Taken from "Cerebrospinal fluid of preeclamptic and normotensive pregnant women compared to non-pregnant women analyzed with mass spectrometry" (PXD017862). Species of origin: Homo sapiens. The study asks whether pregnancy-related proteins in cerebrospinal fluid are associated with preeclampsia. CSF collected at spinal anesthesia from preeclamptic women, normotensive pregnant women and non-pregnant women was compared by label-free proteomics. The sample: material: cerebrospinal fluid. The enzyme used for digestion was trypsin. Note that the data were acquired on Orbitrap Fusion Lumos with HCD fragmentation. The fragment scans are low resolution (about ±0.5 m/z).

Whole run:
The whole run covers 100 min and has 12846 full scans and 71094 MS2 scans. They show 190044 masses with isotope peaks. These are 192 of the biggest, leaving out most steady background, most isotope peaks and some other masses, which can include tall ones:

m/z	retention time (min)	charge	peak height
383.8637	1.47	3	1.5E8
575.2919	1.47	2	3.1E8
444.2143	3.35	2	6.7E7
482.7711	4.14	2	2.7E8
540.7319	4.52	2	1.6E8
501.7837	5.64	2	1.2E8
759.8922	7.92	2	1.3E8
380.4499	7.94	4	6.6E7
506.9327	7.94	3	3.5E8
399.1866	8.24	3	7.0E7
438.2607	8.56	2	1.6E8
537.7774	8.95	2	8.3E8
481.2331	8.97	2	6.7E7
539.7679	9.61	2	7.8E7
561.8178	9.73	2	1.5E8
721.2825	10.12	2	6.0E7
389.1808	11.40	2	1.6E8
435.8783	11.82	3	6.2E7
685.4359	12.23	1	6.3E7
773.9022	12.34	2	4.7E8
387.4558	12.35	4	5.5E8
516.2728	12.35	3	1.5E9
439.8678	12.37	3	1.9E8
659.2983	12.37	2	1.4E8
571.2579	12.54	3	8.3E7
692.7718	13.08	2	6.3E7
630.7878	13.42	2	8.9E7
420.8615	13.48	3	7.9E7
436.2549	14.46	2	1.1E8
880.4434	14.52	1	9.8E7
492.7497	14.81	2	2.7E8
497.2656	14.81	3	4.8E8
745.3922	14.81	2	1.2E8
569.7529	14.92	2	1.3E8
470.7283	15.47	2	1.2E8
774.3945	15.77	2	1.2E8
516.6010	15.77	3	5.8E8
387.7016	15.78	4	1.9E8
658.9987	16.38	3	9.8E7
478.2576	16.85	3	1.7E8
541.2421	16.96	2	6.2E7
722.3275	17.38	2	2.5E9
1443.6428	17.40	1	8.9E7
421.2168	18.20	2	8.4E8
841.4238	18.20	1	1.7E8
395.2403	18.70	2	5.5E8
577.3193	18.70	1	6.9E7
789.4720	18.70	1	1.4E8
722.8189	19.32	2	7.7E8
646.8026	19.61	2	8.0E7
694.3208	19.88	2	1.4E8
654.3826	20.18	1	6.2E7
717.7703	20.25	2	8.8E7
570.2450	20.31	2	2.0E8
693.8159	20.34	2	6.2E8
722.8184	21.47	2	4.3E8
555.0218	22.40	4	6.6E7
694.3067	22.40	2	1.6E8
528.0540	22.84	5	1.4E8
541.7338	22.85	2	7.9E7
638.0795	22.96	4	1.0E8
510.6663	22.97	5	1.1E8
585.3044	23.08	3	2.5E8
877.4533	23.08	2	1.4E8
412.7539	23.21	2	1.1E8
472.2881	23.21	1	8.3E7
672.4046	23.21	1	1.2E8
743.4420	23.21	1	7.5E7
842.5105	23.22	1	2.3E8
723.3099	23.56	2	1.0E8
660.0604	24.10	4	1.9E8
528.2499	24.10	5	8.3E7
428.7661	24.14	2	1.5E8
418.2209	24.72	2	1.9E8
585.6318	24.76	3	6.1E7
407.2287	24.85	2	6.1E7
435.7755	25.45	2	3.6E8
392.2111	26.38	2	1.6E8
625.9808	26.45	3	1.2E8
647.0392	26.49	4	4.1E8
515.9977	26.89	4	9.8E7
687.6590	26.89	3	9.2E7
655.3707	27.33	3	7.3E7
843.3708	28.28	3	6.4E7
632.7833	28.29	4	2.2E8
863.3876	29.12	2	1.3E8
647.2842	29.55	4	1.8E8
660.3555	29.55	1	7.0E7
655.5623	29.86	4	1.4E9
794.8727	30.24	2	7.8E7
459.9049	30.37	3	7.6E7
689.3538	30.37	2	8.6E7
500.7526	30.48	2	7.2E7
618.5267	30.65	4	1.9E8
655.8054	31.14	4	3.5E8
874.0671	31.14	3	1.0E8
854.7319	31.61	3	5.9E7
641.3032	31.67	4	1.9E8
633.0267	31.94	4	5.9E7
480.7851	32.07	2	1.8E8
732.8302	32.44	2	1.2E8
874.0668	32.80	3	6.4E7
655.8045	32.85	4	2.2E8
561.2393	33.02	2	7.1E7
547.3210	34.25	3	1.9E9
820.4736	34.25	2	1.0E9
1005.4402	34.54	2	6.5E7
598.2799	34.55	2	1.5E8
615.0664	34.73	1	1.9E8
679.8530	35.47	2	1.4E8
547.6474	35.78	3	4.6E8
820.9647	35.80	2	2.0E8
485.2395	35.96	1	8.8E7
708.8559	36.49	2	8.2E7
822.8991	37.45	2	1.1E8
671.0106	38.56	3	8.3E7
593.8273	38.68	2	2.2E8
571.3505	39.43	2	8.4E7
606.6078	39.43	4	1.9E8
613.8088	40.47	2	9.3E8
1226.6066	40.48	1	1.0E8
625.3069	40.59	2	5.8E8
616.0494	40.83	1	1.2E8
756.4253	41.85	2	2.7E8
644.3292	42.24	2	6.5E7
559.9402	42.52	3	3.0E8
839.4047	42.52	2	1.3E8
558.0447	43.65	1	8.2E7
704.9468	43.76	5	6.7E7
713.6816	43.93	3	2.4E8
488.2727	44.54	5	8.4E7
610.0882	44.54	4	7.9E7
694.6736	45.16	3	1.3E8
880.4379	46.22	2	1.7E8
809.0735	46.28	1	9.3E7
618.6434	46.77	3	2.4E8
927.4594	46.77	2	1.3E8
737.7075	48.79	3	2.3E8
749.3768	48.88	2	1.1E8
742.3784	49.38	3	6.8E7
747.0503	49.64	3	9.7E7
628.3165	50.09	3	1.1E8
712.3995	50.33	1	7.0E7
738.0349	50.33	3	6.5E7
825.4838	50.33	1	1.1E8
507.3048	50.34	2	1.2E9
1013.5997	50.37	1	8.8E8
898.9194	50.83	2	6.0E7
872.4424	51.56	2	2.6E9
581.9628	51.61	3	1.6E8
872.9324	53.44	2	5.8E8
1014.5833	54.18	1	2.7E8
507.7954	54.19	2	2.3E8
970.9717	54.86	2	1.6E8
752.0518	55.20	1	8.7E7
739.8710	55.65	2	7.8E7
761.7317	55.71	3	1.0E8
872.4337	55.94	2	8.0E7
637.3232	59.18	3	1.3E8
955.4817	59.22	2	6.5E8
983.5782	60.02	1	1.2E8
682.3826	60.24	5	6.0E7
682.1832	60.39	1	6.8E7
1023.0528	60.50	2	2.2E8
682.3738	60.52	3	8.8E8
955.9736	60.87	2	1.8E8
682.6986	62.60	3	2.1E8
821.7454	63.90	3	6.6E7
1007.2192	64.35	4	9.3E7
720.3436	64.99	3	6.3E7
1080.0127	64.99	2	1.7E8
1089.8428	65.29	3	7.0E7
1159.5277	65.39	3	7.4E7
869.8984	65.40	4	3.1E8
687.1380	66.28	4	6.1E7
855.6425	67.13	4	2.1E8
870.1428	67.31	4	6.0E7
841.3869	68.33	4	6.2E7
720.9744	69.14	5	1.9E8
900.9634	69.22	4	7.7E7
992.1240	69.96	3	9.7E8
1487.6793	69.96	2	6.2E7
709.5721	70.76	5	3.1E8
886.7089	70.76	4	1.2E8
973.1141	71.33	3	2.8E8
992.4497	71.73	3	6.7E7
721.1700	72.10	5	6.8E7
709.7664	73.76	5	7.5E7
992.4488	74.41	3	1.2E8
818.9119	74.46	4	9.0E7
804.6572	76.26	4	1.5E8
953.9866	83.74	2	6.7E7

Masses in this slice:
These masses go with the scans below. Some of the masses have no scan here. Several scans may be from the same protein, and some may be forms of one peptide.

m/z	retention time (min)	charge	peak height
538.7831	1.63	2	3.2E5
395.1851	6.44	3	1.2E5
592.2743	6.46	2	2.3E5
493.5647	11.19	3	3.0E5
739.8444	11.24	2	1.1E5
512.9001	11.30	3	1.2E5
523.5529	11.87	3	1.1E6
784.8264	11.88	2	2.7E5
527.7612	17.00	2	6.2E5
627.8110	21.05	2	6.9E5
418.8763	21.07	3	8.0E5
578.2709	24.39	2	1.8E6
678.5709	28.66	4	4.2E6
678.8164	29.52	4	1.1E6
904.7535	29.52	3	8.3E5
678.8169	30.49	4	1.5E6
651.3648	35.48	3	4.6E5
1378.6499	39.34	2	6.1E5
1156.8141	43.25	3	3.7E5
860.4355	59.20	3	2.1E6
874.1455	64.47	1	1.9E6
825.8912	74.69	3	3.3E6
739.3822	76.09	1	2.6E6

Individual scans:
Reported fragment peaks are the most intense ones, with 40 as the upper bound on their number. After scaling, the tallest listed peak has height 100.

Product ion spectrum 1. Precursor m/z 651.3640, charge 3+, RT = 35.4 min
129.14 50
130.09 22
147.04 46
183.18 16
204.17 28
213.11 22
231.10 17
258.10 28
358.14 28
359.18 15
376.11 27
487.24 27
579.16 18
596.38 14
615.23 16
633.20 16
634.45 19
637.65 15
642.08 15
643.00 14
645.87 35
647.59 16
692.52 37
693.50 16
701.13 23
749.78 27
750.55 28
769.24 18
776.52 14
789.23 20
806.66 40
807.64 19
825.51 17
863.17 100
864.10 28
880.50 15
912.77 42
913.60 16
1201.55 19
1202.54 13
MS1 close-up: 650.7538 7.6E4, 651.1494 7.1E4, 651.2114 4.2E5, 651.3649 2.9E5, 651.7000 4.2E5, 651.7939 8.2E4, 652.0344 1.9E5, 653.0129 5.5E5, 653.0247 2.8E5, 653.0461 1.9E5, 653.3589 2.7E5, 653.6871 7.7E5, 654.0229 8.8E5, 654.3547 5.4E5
Assignment: KVLLDGVQ(deam)NPRAEDLVGK, medium; else KVLLDGVQN(deam)PRAEDLVGK, very low
The fragments leave the site open.
Source protein: Complement C3 (C3, P01024)
Interpreted peaks, assuming the first: 147.04: y1; 204.17: y2; 692.52: y13++; 749.78: y14++; 806.66: y15++; 863.17: y16++; 912.77: y17++; 769.24: b14++; 825.51: b15++; 129.14: y1-H2O

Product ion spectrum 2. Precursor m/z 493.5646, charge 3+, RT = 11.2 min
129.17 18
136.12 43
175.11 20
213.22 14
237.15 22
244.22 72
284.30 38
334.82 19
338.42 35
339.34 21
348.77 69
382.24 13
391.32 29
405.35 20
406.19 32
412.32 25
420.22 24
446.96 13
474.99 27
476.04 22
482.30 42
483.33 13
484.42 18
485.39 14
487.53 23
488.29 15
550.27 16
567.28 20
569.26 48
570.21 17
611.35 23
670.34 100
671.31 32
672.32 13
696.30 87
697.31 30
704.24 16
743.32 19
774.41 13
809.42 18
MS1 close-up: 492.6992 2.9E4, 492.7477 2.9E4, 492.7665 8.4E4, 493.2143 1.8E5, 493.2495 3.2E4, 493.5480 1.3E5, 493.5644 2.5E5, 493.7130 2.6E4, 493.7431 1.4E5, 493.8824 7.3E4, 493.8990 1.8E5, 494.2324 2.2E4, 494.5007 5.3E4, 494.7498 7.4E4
Assignment: HRTGDEITYQCR, high
Source protein: Complement factor H (CFH, P08603)
Interpreted peaks: 175.11: y1; 406.19: y3; 569.26: y4; 670.34: y5; 567.28: b5; 284.30: b5++; 696.30: b6; 348.77: b6++; 809.42: b7; 405.35: b7++; 550.27: b5-NH3; 446.96: b8-H2O++; 487.53: prec-H2O+++; 136.12: Imm-Y; 570.21: y4 isotope; 697.31: b6 isotope

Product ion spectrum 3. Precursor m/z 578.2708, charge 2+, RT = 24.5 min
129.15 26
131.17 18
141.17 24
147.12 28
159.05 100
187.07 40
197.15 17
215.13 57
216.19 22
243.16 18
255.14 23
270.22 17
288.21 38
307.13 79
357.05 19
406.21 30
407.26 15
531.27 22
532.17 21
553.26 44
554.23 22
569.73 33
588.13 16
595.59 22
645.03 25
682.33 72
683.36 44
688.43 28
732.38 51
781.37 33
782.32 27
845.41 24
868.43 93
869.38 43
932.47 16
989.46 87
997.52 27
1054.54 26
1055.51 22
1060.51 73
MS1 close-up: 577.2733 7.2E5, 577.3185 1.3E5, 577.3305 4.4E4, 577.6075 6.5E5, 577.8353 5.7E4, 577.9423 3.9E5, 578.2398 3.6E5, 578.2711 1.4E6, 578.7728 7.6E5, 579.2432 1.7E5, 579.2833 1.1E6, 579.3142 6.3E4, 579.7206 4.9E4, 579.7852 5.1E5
Assignment: TGESVEFVC(cam)K, high
Source protein: Complement factor H (CFH, P08603)
Interpreted peaks: 147.12: y1; 307.13: y2; 406.21: y3; 553.26: y4; 682.33: y5; 781.37: y6; 868.43: y7; 997.52: y8; 1054.54: y9; 159.05: b2; 288.21: b3; 129.15: y1-H2O; 141.17: b2-H2O; 270.22: b3-H2O; 357.05: b4-H2O; 131.17: a2; 569.73: prec-H2O++; 554.23: y4 isotope; 869.38: y7 isotope; 1055.51: y9 isotope

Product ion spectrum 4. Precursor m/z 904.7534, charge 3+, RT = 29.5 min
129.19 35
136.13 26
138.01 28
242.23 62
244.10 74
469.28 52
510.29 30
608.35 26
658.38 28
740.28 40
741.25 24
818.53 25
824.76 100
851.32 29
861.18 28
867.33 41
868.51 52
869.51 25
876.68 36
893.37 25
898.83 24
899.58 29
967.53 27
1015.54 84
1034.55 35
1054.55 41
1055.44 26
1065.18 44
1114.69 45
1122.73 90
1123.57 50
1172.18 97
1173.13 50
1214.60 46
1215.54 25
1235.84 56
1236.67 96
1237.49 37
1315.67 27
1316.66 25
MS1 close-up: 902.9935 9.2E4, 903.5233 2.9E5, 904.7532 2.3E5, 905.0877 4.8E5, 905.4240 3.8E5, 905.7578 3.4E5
Assignment: IQKVDVYDEGSYTC(cam)SVQTQ(deam)HEPK, fairly high
Source protein: Limbic system-associated membrane protein (LSAMP, Q13449)
Interpreted peaks: 244.10: y2; 510.29: y4; 868.51: y7; 967.53: y8; 1054.55: y9; 1214.60: y10; 1315.67: y11; 658.38: y11++; 876.68: y15++; 1015.54: y17++; 1065.18: y18++; 1122.73: y19++; 1172.18: y20++; 824.76: y21+++; 867.33: y22+++; 242.23: b2; 469.28: b4; 129.19: y1-H2O; 851.32: y7-NH3; 740.28: y6 or y12++; 818.53: a7 or y21-H2O+++; 898.83: prec-H2O+++; 136.13: Imm-Y; 869.51: y7 isotope; 1055.44: y9 isotope; 1215.54: y10 isotope; 1316.66: y11 isotope

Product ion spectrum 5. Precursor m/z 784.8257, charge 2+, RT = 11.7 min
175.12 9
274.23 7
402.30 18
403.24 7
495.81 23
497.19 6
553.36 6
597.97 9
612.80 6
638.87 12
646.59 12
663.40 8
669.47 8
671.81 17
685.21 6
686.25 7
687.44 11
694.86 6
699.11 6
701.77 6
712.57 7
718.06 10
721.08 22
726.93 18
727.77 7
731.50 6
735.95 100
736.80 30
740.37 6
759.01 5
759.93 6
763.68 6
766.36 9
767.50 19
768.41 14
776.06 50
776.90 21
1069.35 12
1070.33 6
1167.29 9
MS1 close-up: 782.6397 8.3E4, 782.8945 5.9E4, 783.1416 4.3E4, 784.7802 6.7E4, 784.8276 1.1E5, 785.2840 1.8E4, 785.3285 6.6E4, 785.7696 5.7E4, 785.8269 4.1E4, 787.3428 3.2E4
Assignment: KCCEDGMRENPMR, high
Source protein: Complement C3 (C3, P01024)
Interpreted peaks: 175.12: y1; 646.59: y5; 495.81: y8++; 553.36: y9++; 669.47: y11++; 721.08: y12++; 767.50: b7; 776.06: prec-H2O++

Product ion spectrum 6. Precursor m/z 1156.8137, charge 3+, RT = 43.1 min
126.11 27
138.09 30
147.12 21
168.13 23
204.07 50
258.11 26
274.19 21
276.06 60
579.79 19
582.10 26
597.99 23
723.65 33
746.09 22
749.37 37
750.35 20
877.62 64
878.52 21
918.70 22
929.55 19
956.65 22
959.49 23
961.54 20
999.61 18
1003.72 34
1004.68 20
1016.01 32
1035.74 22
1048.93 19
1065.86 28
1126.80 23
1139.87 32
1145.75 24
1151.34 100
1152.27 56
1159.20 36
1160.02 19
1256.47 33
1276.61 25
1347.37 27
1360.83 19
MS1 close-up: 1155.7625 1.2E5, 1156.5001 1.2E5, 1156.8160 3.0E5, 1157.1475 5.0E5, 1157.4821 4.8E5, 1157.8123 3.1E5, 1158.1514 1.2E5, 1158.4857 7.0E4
Assignment: C(cam)N(deam)MGYEYSERGDAVC(cam)TESGWRPLPSC(cam)EEK, low; else C(cam)NMGYEYSER(cit)GDAVC(cam)TESGWRPLPSC(cam)EEK, very low
The fragments leave the site open.
Source protein: Complement factor H (CFH, P08603), if the peptide is right
Interpreted peaks, assuming the first: 147.12: y1; 749.37: y6; 959.49: y8; 723.65: y12++; 918.70: y15++; 1003.72: y17++; 204.07: b3++; 1360.83: b23++; 258.11: b2-H2O or y2-H2O; 276.06: y2 or b2; 750.35: y6 isotope

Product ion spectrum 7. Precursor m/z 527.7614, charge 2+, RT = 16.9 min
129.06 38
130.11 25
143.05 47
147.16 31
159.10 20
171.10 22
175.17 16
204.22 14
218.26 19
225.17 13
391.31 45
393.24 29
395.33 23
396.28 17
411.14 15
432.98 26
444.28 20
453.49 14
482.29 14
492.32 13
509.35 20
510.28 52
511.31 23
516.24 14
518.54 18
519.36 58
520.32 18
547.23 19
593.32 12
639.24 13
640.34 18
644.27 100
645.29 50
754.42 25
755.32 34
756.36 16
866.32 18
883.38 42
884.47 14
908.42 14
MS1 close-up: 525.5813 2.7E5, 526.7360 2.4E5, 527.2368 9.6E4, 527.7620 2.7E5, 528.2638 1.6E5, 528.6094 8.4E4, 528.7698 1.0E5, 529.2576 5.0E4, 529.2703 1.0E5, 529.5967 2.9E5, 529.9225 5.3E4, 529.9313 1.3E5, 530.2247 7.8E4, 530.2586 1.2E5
Assignment: WSHPPSCIK, high
Source protein: Complement factor H (CFH, P08603)
Interpreted peaks: 147.16: y1; 547.23: y5; 644.27: y6; 391.31: y7++; 411.14: b3; 908.42: b8; 129.06: y1-H2O; 393.24: b3-H2O; 518.54: prec-H2O++; 645.29: y6 isotope

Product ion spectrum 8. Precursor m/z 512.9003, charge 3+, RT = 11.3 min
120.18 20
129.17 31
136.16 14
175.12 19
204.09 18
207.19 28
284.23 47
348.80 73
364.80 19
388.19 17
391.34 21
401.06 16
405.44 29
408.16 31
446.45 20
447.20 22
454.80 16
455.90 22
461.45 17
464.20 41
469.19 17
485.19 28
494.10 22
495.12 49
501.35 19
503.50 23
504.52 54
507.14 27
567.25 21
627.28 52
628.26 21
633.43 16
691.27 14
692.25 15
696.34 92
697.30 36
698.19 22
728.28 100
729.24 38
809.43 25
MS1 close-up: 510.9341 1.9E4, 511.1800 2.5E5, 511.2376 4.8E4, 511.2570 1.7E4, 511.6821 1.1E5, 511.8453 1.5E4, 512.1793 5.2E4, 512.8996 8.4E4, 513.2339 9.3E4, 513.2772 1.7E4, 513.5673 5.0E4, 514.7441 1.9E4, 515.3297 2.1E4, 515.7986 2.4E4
Assignment: HRTGDEITYQ(deam)C(cam)R, low
Source protein: Complement factor H (CFH, P08603), if the peptide is right
Interpreted peaks: 175.12: y1; 464.20: y3; 627.28: y4; 728.28: y5; 364.80: y5++; 567.25: b5; 284.23: b5++; 696.34: b6; 348.80: b6++; 809.43: b7; 405.44: b7++; 455.90: b8++; 691.27: y11-H2O++; 507.14: prec-H2O+++; 136.16: Imm-Y; 628.26: y4 isotope; 697.30: b6 isotope; 729.24: y5 isotope

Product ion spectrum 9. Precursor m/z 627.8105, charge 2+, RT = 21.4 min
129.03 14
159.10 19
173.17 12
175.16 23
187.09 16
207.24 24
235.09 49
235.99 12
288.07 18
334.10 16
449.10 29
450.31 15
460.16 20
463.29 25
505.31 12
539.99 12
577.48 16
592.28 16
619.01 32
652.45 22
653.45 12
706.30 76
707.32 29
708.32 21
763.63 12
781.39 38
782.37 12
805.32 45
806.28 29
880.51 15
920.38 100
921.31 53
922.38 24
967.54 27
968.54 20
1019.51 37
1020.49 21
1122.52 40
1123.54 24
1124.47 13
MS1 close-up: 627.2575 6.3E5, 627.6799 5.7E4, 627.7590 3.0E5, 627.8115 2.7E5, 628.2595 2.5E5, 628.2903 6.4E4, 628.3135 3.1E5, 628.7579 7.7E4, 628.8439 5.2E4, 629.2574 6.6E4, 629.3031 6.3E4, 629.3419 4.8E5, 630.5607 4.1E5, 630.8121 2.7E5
Relative to scan 3, this peptide measures about 99.08 Da heavier. Recurring here: scan 3's b2 and b3. Shifted by that mass: that scan's y3 to 505.31 (y4 here), y4 to 652.45 (y5 here), y5 to 781.39 (y6 here), y6 to 880.51 (y7 here), y7 to 967.54 (y8 here).
Assignment: TGESVEFVCKR, high
Source protein: Complement factor H (CFH, P08603)
Interpreted peaks: 175.16: y1; 505.31: y4; 652.45: y5; 781.39: y6; 880.51: y7; 967.54: y8; 577.48: y10++; 159.10: b2; 288.07: b3; 539.99: y9-H2O++; 619.01: prec-H2O++; 653.45: y5 isotope; 782.37: y6 isotope; 968.54: y8 isotope

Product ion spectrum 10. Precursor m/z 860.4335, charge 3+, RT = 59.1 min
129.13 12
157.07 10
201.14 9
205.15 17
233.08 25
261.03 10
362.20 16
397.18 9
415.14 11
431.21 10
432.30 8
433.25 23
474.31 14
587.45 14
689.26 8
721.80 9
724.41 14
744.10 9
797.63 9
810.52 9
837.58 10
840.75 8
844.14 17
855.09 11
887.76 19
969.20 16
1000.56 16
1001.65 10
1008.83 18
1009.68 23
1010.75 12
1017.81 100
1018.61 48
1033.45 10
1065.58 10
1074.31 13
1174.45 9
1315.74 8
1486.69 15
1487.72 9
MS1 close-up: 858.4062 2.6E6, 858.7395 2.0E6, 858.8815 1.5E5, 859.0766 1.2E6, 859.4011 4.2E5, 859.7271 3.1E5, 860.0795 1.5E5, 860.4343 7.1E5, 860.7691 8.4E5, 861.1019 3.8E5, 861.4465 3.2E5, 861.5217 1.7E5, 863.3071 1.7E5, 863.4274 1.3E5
Assignment: TMQ(deam)ALPYSTVGNSNNYLHLSVLR, fairly high
Source protein: Complement C3 (C3, P01024)
Interpreted peaks: 474.31: y4; 587.45: y5; 724.41: y6; 837.58: y7; 1000.56: y8; 1315.74: y11; 1486.69: y13; 744.10: y13++; 844.14: y15++; 887.76: y16++; 969.20: y17++; 1017.81: y18++; 1074.31: y19++; 1174.45: y21++; 233.08: b2; 362.20: b3; 433.25: b4; 157.07: y1-H2O; 415.14: b4-H2O; 205.15: a2; 1001.65: y8 isotope; 1487.72: y13 isotope

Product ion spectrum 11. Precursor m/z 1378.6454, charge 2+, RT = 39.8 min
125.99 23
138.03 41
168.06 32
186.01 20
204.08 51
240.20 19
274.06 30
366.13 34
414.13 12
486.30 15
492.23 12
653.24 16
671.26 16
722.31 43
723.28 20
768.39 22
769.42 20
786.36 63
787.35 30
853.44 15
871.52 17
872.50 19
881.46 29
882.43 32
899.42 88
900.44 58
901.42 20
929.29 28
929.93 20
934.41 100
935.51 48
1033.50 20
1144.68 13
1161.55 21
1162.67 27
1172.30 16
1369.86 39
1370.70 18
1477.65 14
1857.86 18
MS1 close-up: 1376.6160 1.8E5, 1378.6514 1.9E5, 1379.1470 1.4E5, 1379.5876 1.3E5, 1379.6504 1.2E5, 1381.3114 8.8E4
Assignment: EGVQKEDIPPADLSDQ(deam)VPDTESETR, medium
Source protein: Complement C3 (C3, P01024), if the peptide is right
Interpreted peaks: 492.23: y4; 722.31: y6; 934.41: y8; 1033.50: y9; 1162.67: y10; 1477.65: y13; 1857.86: y17; 929.29: y17++; 1172.30: y21++; 414.13: b4; 671.26: b6; 786.36: b7; 899.42: b8; 653.24: b6-H2O; 768.39: b7-H2O; 881.46: b8-H2O; 882.43: b8-NH3; 853.44: b16-H2O++; 871.52: a8; 1369.86: prec-H2O++; 723.28: y6 isotope; 787.35: b7 isotope; 900.44: b8 isotope; 935.51: y8 isotope

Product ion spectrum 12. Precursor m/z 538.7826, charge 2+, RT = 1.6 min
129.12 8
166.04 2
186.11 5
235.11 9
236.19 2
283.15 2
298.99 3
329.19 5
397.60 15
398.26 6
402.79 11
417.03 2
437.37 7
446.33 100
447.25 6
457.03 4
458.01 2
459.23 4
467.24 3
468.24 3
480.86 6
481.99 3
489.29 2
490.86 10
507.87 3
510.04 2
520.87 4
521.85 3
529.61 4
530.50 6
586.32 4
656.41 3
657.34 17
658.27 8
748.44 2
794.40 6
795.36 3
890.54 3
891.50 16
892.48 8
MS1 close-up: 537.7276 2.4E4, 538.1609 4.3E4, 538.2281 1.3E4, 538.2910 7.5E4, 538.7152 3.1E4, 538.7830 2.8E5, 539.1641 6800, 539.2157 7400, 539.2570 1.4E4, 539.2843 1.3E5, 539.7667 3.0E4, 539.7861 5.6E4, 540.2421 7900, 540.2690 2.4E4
Assignment: GKPHAQQ(deam)PGR, low; else GKPHAQ(deam)QPGR, low
The fragments leave the site open.
Source protein: Metabotropic glycine receptor (GPR158, Q5T848)
Interpreted peaks, assuming the first: 329.19: y3; 586.32: y5; 657.34: y6; 794.40: y7; 397.60: y7++; 891.50: y8; 446.33: y8++; 186.11: b2; 283.15: b3; 748.44: b7; 658.27: y6 isotope; 795.36: y7 isotope; 892.48: y8 isotope

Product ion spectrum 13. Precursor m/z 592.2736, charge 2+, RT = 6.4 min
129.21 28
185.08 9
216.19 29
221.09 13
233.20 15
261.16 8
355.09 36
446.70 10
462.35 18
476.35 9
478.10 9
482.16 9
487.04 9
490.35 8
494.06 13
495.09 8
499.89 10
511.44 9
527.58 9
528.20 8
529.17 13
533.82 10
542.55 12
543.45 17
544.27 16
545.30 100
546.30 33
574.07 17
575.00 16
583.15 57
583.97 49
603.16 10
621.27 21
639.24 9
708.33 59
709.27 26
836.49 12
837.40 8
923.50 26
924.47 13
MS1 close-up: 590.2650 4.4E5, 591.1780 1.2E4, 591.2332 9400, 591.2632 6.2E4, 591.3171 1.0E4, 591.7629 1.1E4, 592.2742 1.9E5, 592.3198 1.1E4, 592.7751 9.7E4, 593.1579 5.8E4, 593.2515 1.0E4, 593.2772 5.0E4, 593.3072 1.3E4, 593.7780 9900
Assignment: Q(deam)MSKYPSGER, high
Source protein: Complement factor H (CFH, P08603) (or a close relative)
Interpreted peaks: 545.30: y5; 708.33: y6; 355.09: y6++; 836.49: y7; 923.50: y8; 462.35: y8++; 261.16: b2; 476.35: b4; 639.24: b5; 621.27: b5-H2O; 233.20: a2; 528.20: y5-NH3 or y9++; 583.15: prec-H2O++; 546.30: y5 isotope; 709.27: y6 isotope; 837.40: y7 isotope; 924.47: y8 isotope

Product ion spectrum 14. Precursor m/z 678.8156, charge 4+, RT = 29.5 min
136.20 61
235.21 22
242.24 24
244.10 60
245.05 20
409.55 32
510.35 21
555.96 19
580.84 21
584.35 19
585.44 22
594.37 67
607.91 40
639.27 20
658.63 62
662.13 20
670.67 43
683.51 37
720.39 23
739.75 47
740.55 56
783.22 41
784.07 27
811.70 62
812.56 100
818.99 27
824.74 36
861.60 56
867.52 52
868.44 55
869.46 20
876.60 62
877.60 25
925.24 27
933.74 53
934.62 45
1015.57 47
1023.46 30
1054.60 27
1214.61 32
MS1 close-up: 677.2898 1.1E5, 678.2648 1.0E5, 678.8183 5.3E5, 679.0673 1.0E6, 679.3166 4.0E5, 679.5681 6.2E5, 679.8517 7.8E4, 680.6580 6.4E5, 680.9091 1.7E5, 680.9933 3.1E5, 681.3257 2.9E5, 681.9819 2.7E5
The same neutral mass as scan 4, in a different charge state and at about the same time. The peaks in common include that scan's y4, y7, y9, y10, y11++, y15++, y17++ and y21+++.
Assignment: IQKVDVYDEGSYTC(cam)SVQTQ(deam)HEPK, fairly high
Source protein: Limbic system-associated membrane protein (LSAMP, Q13449)
Interpreted peaks: 244.10: y2; 510.35: y4; 639.27: y5; 740.55: y6; 868.44: y7; 1054.60: y9; 1214.61: y10; 607.91: y10++; 658.63: y11++; 739.75: y12++; 783.22: y13++; 811.70: y14++; 876.60: y15++; 933.74: y16++; 1015.57: y17++; 824.74: y21+++; 242.24: b2; 235.21: b4++; 584.35: b5; 683.51: b6; 867.52: y22+++ or y15-H2O++; 925.24: y16-H2O++ or y16-NH3++; 136.20: Imm-Y; 869.46: y7 isotope

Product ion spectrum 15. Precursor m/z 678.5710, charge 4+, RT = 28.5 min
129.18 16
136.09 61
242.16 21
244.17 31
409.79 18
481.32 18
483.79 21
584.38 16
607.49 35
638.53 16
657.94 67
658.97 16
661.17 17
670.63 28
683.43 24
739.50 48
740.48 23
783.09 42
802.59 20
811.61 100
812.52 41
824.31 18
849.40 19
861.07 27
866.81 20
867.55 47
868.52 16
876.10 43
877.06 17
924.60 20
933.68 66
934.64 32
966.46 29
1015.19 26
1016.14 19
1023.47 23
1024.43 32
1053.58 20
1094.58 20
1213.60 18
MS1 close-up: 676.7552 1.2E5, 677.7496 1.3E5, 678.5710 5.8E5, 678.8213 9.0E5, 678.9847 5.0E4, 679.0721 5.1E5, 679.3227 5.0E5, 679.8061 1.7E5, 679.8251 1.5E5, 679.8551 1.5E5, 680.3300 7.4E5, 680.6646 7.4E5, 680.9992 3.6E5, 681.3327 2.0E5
Against scan 14, this peptide measures about 0.98 Da lighter. Recurring here: scan 14's y2, y10++, y13++, y14++, y15++, y16++, y17++ and y21+++.
Assignment: IQKVDVYDEGSYTC(cam)SVQTQHEPK, high
Source protein: Limbic system-associated membrane protein (LSAMP, Q13449)
Interpreted peaks: 244.17: y2; 638.53: y5; 867.55: y7; 966.46: y8; 483.79: y8++; 1053.58: y9; 1213.60: y10; 607.49: y10++; 657.94: y11++; 783.09: y13++; 811.61: y14++; 876.10: y15++; 933.68: y16++; 1015.19: y17++; 824.31: y21+++; 242.16: b2; 584.38: b5; 683.43: b6; 481.32: b8++; 129.18: y1-H2O; 849.40: y7-H2O; 802.59: y14-H2O++; 924.60: y16-H2O++; 739.50: y12++ or y6; 866.81: y22+++ or y15-H2O++; 136.09: Imm-Y; 868.52: y7 isotope

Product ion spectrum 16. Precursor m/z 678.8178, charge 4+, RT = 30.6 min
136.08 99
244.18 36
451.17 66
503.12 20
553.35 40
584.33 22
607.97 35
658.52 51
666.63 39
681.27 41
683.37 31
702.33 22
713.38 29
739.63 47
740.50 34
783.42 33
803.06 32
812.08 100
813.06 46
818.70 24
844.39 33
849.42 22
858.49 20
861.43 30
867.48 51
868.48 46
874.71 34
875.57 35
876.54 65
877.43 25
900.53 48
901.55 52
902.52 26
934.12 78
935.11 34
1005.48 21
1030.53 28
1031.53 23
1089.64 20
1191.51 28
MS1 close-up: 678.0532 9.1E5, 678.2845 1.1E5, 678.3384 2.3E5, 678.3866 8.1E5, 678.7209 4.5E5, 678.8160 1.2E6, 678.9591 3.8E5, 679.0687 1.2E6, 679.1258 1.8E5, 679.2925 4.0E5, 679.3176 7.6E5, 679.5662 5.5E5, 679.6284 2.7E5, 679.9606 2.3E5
The same neutral mass as scan 4, in a different charge state. Shared peaks include that scan's y2, y11++ and y15++.
Assignment: IQKVDVYDEGSYTC(cam)SVQTQ(deam)HEPK, medium; else IQKVDVYDEGSYTC(cam)SVQ(deam)TQHEPK, very low
The fragments leave the site open.
Source protein: Limbic system-associated membrane protein (LSAMP, Q13449)
Interpreted peaks, assuming the first: 244.18: y2; 607.97: y10++; 658.52: y11++; 739.63: y12++; 783.42: y13++; 812.08: y14++; 876.54: y15++; 934.12: y16++; 584.33: b5; 683.37: b6; 867.48: y22+++ or y15-H2O++; 136.08: Imm-Y

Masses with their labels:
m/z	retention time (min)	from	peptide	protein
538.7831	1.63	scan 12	GKPHAQQ(deam)PGR (site uncertain)	GPR158
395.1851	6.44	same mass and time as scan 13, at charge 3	Q(deam)MSKYPSGER	CFH (or a close relative)
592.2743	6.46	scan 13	Q(deam)MSKYPSGER	CFH (or a close relative)
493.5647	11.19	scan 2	HRTGDEITYQCR	CFH
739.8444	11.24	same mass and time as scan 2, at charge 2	HRTGDEITYQCR	CFH
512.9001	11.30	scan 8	HRTGDEITYQ(deam)C(cam)R (only a guess)	CFH, if the peptide is right
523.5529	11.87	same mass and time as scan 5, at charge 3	KCCEDGMRENPMR	C3
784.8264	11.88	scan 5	KCCEDGMRENPMR	C3
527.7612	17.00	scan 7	WSHPPSCIK	CFH
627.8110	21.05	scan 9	TGESVEFVCKR	CFH
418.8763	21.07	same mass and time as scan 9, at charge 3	TGESVEFVCKR	CFH
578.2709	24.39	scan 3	TGESVEFVC(cam)K	CFH
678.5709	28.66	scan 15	IQKVDVYDEGSYTC(cam)SVQTQHEPK	LSAMP
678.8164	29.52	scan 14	IQKVDVYDEGSYTC(cam)SVQTQ(deam)HEPK	LSAMP
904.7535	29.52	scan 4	IQKVDVYDEGSYTC(cam)SVQTQ(deam)HEPK	LSAMP
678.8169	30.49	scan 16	IQKVDVYDEGSYTC(cam)SVQTQ(deam)HEPK (site uncertain)	LSAMP
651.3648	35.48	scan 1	KVLLDGVQ(deam)NPRAEDLVGK (site uncertain)	C3
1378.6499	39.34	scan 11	EGVQKEDIPPADLSDQ(deam)VPDTESETR (uncertain)	C3, if the peptide is right
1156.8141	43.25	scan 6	C(cam)N(deam)MGYEYSERGDAVC(cam)TESGWRPLPSC(cam)EEK (uncertain)	CFH, if the peptide is right
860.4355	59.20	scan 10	TMQ(deam)ALPYSTVGNSNNYLHLSVLR	C3
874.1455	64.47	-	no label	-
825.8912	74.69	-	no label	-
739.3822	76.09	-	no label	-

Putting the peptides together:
- Scans 1, 5 and 10: 3 peptides of Complement C3 (C3, P01024). These scans cover residues 305-322, 440-462 and 692-704 of its 1663 residues. Scan 11 may belong here too.
- Scans 2, 3, 7, 9 and 13: 5 peptides of Complement factor H (CFH, P08603). These scans cover residues 284-295, 978-986, 1063-1072 and 1193-1203 of its 1231 residues. 1 of the peptides could also come from a close relative. Scans 6 and 8 may belong here too.